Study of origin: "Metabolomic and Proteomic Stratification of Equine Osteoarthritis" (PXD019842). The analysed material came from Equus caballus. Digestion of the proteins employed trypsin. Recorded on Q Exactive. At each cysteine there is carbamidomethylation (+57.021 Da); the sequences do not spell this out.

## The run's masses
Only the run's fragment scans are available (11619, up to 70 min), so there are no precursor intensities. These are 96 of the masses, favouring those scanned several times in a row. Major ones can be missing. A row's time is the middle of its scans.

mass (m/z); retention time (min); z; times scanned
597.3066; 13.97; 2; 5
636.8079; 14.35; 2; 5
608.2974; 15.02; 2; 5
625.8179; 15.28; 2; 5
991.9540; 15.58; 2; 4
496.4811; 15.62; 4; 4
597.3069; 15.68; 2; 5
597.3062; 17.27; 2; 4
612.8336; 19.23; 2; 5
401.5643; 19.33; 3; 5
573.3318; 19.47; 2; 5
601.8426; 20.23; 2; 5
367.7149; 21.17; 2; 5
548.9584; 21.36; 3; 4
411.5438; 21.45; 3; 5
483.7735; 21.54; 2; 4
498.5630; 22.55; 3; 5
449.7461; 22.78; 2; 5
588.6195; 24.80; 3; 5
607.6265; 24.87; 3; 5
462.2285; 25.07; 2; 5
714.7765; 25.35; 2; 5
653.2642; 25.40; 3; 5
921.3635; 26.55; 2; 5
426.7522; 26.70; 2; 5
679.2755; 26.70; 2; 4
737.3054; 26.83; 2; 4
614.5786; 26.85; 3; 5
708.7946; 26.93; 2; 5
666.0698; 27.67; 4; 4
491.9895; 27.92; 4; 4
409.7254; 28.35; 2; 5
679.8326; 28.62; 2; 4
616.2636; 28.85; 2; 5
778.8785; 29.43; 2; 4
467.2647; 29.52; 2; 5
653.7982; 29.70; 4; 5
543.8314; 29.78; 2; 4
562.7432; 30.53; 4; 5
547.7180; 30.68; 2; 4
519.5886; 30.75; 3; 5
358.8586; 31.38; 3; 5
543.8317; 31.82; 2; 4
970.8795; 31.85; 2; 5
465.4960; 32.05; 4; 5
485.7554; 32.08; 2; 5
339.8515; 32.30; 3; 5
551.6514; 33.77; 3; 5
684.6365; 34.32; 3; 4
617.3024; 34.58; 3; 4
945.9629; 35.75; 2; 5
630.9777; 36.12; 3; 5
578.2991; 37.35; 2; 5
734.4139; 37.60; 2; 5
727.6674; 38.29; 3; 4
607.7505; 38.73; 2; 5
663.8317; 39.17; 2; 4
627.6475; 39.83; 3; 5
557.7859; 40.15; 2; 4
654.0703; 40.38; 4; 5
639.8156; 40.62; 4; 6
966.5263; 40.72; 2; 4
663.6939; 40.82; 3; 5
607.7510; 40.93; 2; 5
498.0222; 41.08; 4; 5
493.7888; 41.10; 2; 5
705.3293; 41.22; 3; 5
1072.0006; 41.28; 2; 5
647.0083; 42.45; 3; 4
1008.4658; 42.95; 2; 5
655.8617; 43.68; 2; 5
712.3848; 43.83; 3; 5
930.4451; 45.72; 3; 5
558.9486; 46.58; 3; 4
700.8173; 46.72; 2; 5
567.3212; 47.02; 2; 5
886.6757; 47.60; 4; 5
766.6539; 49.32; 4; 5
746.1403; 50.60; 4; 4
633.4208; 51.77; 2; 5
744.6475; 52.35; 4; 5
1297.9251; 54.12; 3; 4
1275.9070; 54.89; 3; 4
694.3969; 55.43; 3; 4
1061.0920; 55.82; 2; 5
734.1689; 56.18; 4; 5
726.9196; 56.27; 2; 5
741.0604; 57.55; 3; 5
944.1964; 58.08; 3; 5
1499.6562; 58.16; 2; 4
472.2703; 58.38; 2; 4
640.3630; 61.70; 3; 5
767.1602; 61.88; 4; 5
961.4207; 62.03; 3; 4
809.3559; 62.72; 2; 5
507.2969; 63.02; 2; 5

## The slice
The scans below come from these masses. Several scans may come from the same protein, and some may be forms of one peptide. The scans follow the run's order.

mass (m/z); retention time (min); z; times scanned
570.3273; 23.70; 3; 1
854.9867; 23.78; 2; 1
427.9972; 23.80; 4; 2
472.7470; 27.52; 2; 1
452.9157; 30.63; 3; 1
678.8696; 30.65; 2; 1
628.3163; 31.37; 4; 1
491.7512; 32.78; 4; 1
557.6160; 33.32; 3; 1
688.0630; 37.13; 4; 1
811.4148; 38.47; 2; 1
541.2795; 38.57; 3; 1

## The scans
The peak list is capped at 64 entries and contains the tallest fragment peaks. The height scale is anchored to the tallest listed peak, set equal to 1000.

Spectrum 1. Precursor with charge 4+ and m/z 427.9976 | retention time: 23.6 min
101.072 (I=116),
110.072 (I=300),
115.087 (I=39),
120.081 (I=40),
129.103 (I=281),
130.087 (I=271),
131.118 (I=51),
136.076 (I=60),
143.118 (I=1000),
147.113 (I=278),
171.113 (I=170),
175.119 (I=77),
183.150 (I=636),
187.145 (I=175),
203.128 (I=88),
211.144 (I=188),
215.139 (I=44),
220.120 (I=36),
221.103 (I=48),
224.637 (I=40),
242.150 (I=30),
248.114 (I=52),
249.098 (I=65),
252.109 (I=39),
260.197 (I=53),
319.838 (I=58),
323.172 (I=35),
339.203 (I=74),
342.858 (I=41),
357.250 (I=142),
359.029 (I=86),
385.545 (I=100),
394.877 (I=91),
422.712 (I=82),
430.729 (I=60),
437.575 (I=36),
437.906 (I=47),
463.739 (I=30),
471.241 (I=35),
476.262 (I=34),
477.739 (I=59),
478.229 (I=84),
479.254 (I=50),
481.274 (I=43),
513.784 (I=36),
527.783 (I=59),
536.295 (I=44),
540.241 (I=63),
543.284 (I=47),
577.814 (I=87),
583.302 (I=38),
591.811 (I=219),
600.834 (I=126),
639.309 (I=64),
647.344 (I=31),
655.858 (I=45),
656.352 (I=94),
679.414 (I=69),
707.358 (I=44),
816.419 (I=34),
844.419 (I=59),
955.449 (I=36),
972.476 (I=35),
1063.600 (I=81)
Assignments:
147.11 → y1
260.20 → y2
357.25 → y3
679.41 → y6
1063.60 → y9
600.83 → y10^2+
481.27 → y12^3+
171.11 → b2
129.10 → y1-H2O
130.09 → y1-NH3
656.35 → y11-NH3^2+
143.12 → a2
323.17 → int(PPQ)
339.20 → int(PIQ)
476.26 → int(PIQH)
101.07 → imm(Q)
110.07 → imm(H)
Candidate peptides: {"AVPIQHNNRPPQPLK": "almost certain"}
Source protein: Carbonic anhydrase 1 (CA1, P00917)

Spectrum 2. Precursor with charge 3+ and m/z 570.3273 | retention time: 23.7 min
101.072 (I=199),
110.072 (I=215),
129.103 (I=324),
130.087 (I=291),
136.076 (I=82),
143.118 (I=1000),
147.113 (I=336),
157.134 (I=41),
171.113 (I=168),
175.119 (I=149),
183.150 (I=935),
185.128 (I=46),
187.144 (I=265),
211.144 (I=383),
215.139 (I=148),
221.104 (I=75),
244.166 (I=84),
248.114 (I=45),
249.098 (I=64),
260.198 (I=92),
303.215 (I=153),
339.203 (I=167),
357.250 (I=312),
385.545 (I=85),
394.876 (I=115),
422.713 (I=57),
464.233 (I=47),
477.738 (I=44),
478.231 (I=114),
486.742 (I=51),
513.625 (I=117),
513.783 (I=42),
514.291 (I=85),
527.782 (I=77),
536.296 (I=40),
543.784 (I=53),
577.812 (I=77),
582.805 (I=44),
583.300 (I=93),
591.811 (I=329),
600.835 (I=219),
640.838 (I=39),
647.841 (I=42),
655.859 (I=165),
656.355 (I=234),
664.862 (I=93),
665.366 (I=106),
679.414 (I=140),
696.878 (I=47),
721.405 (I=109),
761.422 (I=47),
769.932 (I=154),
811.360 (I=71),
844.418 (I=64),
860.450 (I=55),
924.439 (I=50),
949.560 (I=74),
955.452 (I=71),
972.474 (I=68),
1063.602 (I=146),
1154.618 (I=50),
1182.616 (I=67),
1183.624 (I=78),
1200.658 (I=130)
The same neutral mass as scan 1, in a different charge state and at about the same time. Shared peaks include scan 1's b2, y1, y2, y3, y6, y9 and y10^2+.
Assignments:
147.11 → y1
260.20 → y2
357.25 → y3
679.41 → y6
949.56 → y8
1063.60 → y9
1200.66 → y10
600.84 → y10^2+
664.86 → y11^2+
721.41 → y12^2+
769.93 → y13^2+
513.63 → y13^3+
171.11 → b2
129.10 → y1-H2O
130.09 → y1-NH3
656.36 → y11-NH3^2+
761.42 → y13-NH3^2+
143.12 → a2
183.15 → int(PI-CO)
211.14 → int(PI)
339.20 → int(PIQ)
101.07 → imm(Q)
110.07 → imm(H)
665.37 → y11^2+ M+1
Candidate peptides: {"AVPIQHNNRPPQPLK": "almost certain"}
Source protein: Carbonic anhydrase 1 (CA1, P00917)

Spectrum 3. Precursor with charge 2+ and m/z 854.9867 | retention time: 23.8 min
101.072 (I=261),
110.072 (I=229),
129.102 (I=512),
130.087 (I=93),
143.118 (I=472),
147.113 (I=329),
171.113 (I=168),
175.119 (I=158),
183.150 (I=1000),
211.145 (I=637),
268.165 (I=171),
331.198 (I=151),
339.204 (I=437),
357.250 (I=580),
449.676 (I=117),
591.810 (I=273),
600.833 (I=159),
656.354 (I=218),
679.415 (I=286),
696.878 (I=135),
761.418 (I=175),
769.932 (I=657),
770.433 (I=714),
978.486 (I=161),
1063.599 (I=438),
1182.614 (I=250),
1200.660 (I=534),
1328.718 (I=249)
Same neutral mass as scan 2, at another charge and at about the same time. The peaks in common include that scan's b2, y1, y3, y6, y9, y10, y10^2+ and y13^2+.
Assignments:
147.11 → y1
357.25 → y3
679.42 → y6
1063.60 → y9
1200.66 → y10
600.83 → y10^2+
1328.72 → y11
769.93 → y13^2+
171.11 → b2
268.17 → b3
129.10 → y1-H2O
130.09 → y1-NH3
656.35 → y11-NH3^2+
761.42 → y13-NH3^2+
143.12 → a2
183.15 → int(PI-CO)
211.15 → int(PI)
339.20 → int(PIQ)
101.07 → imm(Q)
110.07 → imm(H)
770.43 → y13^2+ M+1
Candidate peptides: {"AVPIQHNNRPPQPLK": "almost certain"}
Source protein: Carbonic anhydrase 1 (CA1, P00917)

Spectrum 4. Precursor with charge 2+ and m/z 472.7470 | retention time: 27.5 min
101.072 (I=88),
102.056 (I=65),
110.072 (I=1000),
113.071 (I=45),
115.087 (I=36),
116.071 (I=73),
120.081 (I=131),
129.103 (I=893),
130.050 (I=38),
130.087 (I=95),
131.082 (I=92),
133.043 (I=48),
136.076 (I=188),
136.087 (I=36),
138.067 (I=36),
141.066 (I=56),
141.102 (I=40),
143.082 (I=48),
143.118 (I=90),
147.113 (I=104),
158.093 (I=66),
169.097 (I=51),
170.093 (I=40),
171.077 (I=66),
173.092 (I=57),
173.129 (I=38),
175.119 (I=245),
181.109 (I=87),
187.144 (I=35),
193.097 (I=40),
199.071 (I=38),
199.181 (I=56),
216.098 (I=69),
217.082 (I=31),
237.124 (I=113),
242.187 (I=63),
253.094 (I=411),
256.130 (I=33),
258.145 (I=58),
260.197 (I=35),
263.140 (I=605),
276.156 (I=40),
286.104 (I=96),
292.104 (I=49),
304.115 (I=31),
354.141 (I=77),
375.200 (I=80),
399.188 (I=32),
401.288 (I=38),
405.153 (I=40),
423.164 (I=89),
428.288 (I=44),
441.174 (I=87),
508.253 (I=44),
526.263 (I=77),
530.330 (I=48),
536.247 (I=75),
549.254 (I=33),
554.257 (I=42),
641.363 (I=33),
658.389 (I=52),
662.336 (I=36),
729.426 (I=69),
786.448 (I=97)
Assignments:
263.14 → y2
253.09 → b2
354.14 → b3
441.17 → b4
554.26 → b5
423.16 → b4-H2O
536.25 → b5-H2O
526.26 → a5
286.10 → int(DTS-H2O)
304.12 → int(DTS)
110.07 → imm(H)
120.08 → imm(F)
Candidate peptides: {"HDTSLKPF": "highly likely"}
Source protein: Carbonic anhydrase 1 (CA1, P00917)

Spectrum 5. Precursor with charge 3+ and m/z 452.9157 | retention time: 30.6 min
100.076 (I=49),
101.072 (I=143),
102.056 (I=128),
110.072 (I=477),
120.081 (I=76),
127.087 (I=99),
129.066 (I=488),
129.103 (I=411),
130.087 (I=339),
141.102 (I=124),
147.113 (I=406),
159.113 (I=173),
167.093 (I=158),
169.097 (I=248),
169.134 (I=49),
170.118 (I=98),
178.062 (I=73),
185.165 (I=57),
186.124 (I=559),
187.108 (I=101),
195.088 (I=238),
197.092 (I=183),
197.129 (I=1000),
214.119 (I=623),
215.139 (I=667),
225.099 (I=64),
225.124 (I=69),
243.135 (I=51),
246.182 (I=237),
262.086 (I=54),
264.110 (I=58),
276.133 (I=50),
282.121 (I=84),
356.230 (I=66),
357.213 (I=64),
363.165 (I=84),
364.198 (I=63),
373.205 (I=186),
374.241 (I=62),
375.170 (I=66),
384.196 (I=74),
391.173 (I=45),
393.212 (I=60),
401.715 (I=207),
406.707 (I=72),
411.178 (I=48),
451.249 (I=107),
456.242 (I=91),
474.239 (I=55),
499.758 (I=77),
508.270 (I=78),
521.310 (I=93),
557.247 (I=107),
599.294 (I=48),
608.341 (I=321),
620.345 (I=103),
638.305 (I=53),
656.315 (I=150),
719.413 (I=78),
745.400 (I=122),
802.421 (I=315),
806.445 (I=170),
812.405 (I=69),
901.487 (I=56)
Assignments:
147.11 → y1
246.18 → y2
374.24 → y3
521.31 → y4
608.34 → y5
745.40 → y6
373.21 → y6^2+
802.42 → y7
401.72 → y7^2+
901.49 → y8
451.25 → y8^2+
508.27 → y9^2+
243.14 → b2
456.24 → b4
129.10 → y1-H2O
130.09 → y1-NH3
356.23 → y3-H2O
357.21 → y3-NH3
364.20 → y6-H2O^2+
499.76 → y9-NH3^2+
225.12 → b2-H2O
102.06 → a1
215.14 → a2
264.11 → int(GHS-H2O)
282.12 → int(GHS)
363.17 → int(SFQ)
101.07 → imm(Q)
110.07 → imm(H)
120.08 → imm(F)
Candidate peptides: {"EIVNVGHSFQVK": "almost certain"}
Source protein: Carbonic anhydrase 1 (CA1, P00917)

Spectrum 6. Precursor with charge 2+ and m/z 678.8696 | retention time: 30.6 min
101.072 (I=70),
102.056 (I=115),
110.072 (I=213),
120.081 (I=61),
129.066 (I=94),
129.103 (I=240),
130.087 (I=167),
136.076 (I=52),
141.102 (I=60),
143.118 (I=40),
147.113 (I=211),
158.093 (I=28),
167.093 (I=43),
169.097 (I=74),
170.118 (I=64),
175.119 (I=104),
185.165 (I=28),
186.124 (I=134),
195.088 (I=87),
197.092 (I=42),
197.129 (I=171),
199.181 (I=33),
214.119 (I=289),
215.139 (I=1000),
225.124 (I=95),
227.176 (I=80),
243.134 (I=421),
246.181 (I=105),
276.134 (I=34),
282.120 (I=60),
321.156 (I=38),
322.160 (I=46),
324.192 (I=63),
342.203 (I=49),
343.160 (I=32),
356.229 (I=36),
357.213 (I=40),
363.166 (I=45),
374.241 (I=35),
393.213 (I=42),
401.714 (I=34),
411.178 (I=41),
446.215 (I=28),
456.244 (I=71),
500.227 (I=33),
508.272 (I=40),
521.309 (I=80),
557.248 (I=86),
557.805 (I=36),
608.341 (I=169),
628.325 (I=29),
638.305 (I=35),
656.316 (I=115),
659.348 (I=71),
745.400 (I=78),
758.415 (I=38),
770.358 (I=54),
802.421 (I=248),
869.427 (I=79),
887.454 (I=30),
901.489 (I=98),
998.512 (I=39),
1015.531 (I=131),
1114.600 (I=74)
The same neutral mass as scan 5, at another charge and at about the same time. Recurring here: that scan's y3, y4, y5, y6, y7, y7^2+, y8 and y9^2+.
Assignments:
147.11 → y1
246.18 → y2
374.24 → y3
521.31 → y4
608.34 → y5
745.40 → y6
802.42 → y7
401.71 → y7^2+
901.49 → y8
1015.53 → y9
508.27 → y9^2+
1114.60 → y10
557.81 → y10^2+
243.13 → b2
342.20 → b3
456.24 → b4
129.10 → y1-H2O
130.09 → y1-NH3
356.23 → y3-H2O
357.21 → y3-NH3
998.51 → y9-NH3
225.12 → b2-H2O
324.19 → b3-H2O
102.06 → a1
215.14 → a2
167.09 → int(GH-CO)
186.12 → int(VN-CO)
195.09 → int(GH)
214.12 → int(VN)
276.13 → int(FQ)
282.12 → int(GHS)
363.17 → int(SFQ)
500.23 → int(HSFQ)
101.07 → imm(Q)
110.07 → imm(H)
120.08 → imm(F)
Candidate peptides: {"EIVNVGHSFQVK": "almost certain"}
Source protein: Carbonic anhydrase 1 (CA1, P00917)

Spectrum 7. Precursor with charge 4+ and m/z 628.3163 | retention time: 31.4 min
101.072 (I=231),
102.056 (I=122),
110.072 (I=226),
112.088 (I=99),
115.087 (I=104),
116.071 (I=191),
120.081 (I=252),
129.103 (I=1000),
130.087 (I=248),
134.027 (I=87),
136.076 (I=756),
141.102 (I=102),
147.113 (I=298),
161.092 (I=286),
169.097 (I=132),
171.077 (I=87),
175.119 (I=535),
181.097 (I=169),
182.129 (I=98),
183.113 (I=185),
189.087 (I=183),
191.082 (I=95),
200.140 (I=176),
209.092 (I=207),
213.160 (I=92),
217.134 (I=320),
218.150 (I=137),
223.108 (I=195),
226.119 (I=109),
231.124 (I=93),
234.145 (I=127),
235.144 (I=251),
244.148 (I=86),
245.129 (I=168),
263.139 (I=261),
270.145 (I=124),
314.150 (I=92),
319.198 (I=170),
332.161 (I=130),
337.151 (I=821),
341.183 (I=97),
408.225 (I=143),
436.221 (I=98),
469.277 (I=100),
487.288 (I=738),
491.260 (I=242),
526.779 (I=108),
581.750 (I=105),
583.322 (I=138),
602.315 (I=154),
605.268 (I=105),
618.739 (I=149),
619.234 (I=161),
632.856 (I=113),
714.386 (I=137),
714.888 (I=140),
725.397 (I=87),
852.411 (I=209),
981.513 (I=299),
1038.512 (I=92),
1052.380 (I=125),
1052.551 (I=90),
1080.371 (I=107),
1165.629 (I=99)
Assignments:
147.11 → y1
218.15 → y2
319.20 → y3
487.29 → y5
244.15 → y5^2+
602.32 → y6
852.41 → y8
1038.51 → y10
189.09 → b2
129.10 → y1-H2O
130.09 → y1-NH3
200.14 → y2-H2O
469.28 → y5-H2O
235.14 → y5-H2O^2+
171.08 → b2-H2O
161.09 → a2
270.15 → int(PAT)
314.15 → int(PFS-H2O)
332.16 → int(PFS)
341.18 → int(PATA)
102.06 → imm(E)
110.07 → imm(H)
120.08 → imm(F)
136.08 → imm(Y)
Candidate peptides: {"TSETKHDTSLKPFSVSYDPATAK": "highly likely"}
Source protein: Carbonic anhydrase 1 (CA1, P00917)

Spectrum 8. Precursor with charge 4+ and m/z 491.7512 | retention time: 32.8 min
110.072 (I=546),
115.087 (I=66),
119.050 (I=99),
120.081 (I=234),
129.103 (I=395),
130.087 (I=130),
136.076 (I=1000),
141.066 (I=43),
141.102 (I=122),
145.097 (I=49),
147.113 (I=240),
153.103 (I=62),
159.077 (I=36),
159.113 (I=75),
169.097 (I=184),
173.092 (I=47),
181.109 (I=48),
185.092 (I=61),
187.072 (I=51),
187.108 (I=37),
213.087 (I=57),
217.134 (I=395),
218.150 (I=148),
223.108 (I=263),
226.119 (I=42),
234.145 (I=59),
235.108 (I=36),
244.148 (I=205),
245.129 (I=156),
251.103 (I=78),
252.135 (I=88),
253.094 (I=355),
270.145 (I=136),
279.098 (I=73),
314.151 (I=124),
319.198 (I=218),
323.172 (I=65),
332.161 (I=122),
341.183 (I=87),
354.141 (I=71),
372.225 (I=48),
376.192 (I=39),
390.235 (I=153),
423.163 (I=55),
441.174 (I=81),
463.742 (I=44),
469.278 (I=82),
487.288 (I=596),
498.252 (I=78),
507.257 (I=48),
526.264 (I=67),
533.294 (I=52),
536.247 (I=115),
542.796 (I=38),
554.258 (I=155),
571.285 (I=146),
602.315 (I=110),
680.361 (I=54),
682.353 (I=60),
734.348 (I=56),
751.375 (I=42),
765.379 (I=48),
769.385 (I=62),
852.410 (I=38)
Compared with scan 7, this peptide measures about 546.26 Da lighter. The peaks in common include scan 7's y1, y2, y3, y5, y5^2+, y6 and y8.
Assignments:
147.11 → y1
218.15 → y2
319.20 → y3
390.24 → y4
487.29 → y5
244.15 → y5^2+
602.32 → y6
765.38 → y7
852.41 → y8
253.09 → b2
354.14 → b3
441.17 → b4
554.26 → b5
682.35 → b6
463.74 → b8^2+
507.26 → b9^2+
129.10 → y1-H2O
130.09 → y1-NH3
372.23 → y4-H2O
187.11 → y4-NH3^2+
469.28 → y5-H2O
423.16 → b4-H2O
536.25 → b5-H2O
498.25 → b9-H2O^2+
526.26 → a5
141.10 → int(PA-CO)
145.10 → int(AT-CO)
169.10 → int(PA)
173.09 → int(AT)
185.09 → int(DP-CO)
213.09 → int(DP)
217.13 → int(PF-CO)
223.11 → int(SY-CO)
235.11 → int(FS)
245.13 → int(PF)
251.10 → int(SY)
252.14 → int(PAT-H2O)
270.15 → int(PAT)
279.10 → int(YD)
314.15 → int(PFS-H2O)
332.16 → int(PFS)
341.18 → int(PATA)
110.07 → imm(H)
120.08 → imm(F)
136.08 → imm(Y)
Candidate peptides: {"HDTSLKPFSVSYDPATAK": "almost certain"}
Source protein: Carbonic anhydrase 1 (CA1, P00917)

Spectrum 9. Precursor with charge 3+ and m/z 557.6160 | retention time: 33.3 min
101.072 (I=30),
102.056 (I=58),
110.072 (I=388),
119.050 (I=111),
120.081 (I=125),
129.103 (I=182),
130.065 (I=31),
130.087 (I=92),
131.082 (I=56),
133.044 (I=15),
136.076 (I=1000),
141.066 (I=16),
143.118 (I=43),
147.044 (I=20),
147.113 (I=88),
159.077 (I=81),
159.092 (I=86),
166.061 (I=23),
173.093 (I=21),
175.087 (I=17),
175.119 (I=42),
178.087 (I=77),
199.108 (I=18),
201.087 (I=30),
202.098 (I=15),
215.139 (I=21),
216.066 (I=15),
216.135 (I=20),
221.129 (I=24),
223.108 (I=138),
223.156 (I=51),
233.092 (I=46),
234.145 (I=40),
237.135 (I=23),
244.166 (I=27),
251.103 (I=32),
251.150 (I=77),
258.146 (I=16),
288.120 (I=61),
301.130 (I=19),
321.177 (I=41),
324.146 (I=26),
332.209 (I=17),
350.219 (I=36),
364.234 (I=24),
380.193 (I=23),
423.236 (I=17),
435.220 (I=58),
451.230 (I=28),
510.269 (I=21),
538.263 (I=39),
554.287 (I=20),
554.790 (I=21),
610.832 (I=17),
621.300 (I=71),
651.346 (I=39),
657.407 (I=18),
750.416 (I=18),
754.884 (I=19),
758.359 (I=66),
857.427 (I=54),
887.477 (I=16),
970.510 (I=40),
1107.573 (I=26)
Assignments:
147.11 → y1
234.15 → y2
321.18 → y3
435.22 → y4
621.30 → y5
758.36 → y6
857.43 → y7
970.51 → y8
1107.57 → y9
554.29 → y9^2+
610.83 → y10^2+
251.10 → b2
129.10 → y1-H2O
130.09 → y1-NH3
216.14 → y2-H2O
233.09 → b2-H2O
223.11 → a2
131.08 → int(SA-CO)
141.07 → int(SA-H2O)
159.08 → int(SA)
173.09 → int(AE-CO)
201.09 → int(AE)
223.16 → int(LH-CO)
237.14 → int(VH)
251.15 → int(LH)
288.12 → int(SAE)
301.13 → int(WN)
324.15 → int(HW)
350.22 → int(HLV)
364.23 → int(LHL)
380.19 → int(ELH)
451.23 → int(AELH)
102.06 → imm(E)
110.07 → imm(H)
136.08 → imm(Y)
159.09 → imm(W)
554.79 → y9^2+ M+1
Candidate peptides: {"YSAELHLVHWNSSK": "almost certain"}
Source protein: Carbonic anhydrase 1 (CA1, P00917)

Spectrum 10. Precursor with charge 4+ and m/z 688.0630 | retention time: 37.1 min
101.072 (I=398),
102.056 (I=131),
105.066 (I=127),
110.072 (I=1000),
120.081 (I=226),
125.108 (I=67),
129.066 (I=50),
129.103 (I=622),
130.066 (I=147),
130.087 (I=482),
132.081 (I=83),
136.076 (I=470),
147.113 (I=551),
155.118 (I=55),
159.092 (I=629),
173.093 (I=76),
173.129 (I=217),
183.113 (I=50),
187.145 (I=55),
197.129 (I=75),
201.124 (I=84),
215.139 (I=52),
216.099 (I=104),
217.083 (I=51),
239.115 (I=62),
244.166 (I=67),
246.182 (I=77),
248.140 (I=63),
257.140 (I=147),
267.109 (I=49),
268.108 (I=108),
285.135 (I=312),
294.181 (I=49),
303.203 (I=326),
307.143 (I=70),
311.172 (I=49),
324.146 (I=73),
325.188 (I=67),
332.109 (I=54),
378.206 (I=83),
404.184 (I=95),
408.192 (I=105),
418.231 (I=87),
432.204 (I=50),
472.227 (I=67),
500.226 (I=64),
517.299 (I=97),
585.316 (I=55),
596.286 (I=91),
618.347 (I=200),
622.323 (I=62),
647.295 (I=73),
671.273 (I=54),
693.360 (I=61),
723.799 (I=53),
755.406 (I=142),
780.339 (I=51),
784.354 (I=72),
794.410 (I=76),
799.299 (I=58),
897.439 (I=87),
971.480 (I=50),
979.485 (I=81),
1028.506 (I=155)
Assignments:
147.11 → y1
246.18 → y2
303.20 → y3
418.23 → y4
517.30 → y5
618.35 → y6
755.41 → y7
378.21 → y7^2+
971.48 → y9
1028.51 → y10
596.29 → y11^2+
201.12 → b2
897.44 → b7
129.10 → y1-H2O
130.09 → y1-NH3
183.11 → b2-H2O
311.17 → b3-H2O
173.13 → a2
216.10 → int(SQ)
217.08 → int(TD)
239.12 → int(HT)
257.14 → int(FH-CO)
267.11 → int(EH)
285.14 → int(FH)
324.15 → int(HW)
332.11 → int(TDD)
432.20 → int(FHF)
500.23 → int(SQFH)
101.07 → imm(Q)
102.06 → imm(E)
110.07 → imm(H)
120.08 → imm(F)
136.08 → imm(Y)
159.09 → imm(W)
Candidate peptides: {"LSQFHFHWGSTDDYGSEHTVDGVK": "almost certain"}
Source protein: a variant or close relative of Carbonic anhydrase 1 (CA1, P00917)

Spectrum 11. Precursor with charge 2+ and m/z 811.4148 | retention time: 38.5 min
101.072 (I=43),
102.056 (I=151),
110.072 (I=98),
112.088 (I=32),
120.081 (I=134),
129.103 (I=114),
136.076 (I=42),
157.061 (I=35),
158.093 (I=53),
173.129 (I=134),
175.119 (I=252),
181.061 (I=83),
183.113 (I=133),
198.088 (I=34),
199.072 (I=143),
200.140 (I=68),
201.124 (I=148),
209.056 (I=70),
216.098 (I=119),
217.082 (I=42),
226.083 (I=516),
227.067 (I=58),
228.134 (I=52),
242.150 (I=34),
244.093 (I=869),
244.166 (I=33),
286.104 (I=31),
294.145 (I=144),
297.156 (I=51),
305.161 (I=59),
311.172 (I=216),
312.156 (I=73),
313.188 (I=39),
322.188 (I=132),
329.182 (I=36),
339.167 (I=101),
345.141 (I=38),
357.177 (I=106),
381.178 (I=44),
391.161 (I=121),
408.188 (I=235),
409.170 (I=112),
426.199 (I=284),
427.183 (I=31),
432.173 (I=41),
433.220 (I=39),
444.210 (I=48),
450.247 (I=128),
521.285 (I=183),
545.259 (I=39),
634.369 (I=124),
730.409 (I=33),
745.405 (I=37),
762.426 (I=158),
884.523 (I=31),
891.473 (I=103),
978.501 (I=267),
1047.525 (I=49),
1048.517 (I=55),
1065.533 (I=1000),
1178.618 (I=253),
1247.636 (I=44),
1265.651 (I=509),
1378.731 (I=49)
Assignments:
175.12 → y1
322.19 → y2
450.25 → y3
521.29 → y4
634.37 → y5
762.43 → y6
891.47 → y7
978.50 → y8
1065.53 → y9
1178.62 → y10
1265.65 → y11
1378.73 → y12
244.09 → b2
357.18 → b3
444.21 → b4
158.09 → y1-NH3
305.16 → y2-NH3
433.22 → y3-NH3
745.41 → y6-NH3
1047.53 → y9-H2O
1048.52 → y9-NH3
1247.64 → y11-H2O
226.08 → b2-H2O
227.07 → b2-NH3
339.17 → b3-H2O
426.20 → b4-H2O
427.18 → b4-NH3
102.06 → a1
216.10 → a2
329.18 → a3
173.13 → int(IS-CO)
183.11 → int(IS-H2O)
199.07 → int(SE-H2O)
200.14 → int(NI-CO)
201.12 → int(IS)
217.08 → int(SE)
228.13 → int(NI)
242.15 → int(QL)
313.19 → int(QLA)
345.14 → int(SEQ)
432.17 → int(SSEQ)
101.07 → imm(Q)
112.09 → imm(R-NH3)
120.08 → imm(F)
Candidate peptides: {"ENISISSEQLAQFR": "almost certain"}
Source protein: a variant or close relative of Carbonic anhydrase 1 (CA1, P00917)

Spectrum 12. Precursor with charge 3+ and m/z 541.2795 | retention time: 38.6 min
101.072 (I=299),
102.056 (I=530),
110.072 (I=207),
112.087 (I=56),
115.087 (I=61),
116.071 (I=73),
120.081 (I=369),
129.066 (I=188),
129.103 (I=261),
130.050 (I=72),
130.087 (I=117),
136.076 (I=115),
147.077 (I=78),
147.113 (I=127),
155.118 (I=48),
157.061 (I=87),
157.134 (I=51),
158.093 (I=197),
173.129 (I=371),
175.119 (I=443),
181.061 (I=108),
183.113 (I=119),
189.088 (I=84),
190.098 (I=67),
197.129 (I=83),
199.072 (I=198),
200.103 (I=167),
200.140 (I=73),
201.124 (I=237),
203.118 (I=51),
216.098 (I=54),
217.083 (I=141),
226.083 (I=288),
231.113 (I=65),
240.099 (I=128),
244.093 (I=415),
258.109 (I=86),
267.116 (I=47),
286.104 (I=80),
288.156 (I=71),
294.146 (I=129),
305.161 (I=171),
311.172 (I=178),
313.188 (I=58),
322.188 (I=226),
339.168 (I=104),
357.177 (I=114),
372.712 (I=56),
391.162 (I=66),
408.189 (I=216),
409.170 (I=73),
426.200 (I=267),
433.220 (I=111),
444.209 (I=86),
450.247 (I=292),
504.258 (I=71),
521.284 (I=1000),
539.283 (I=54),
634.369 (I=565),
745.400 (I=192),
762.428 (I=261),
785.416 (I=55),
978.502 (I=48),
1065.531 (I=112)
Same neutral mass as scan 11, at another charge and at about the same time. Recurring here: scan 11's y1, y2, y3, y4, y5, y6, y8 and y9.
Assignments:
175.12 → y1
322.19 → y2
450.25 → y3
521.28 → y4
634.37 → y5
762.43 → y6
978.50 → y8
1065.53 → y9
244.09 → b2
357.18 → b3
444.21 → b4
158.09 → y1-NH3
305.16 → y2-NH3
433.22 → y3-NH3
504.26 → y4-NH3
745.40 → y6-NH3
226.08 → b2-H2O
339.17 → b3-H2O
426.20 → b4-H2O
539.28 → b5-H2O
102.06 → a1
216.10 → a2
173.13 → int(IS-CO)
183.11 → int(IS-H2O)
189.09 → int(SE-CO)
199.07 → int(SE-H2O)
200.10 → int(AQ)
201.12 → int(IS)
217.08 → int(SE)
240.10 → int(EQ-H2O)
258.11 → int(EQ)
288.16 → int(SIS)
313.19 → int(QLA)
101.07 → imm(Q)
112.09 → imm(R-NH3)
120.08 → imm(F)
Candidate peptides: {"ENISISSEQLAQFR": "almost certain"}
Source protein: a variant or close relative of Carbonic anhydrase 1 (CA1, P00917)

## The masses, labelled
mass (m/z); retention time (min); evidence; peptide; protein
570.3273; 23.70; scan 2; AVPIQHNNRPPQPLK; CA1
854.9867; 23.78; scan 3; AVPIQHNNRPPQPLK; CA1
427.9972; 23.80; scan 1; AVPIQHNNRPPQPLK; CA1
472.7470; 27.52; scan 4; HDTSLKPF; CA1
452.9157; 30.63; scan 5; EIVNVGHSFQVK; CA1
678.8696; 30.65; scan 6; EIVNVGHSFQVK; CA1
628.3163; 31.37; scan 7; TSETKHDTSLKPFSVSYDPATAK; CA1
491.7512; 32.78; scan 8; HDTSLKPFSVSYDPATAK; CA1
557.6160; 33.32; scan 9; YSAELHLVHWNSSK; CA1
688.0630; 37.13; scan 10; LSQFHFHWGSTDDYGSEHTVDGVK; a variant or close relative of CA1
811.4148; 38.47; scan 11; ENISISSEQLAQFR; a variant or close relative of CA1
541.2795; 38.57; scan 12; ENISISSEQLAQFR; a variant or close relative of CA1

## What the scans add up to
- Scans 1, 2, 3, 4, 5, 6, 7, 8, 9, 10, 11 and 12: 8 peptides of Carbonic anhydrase 1 (CA1, P00917) or of its close relatives.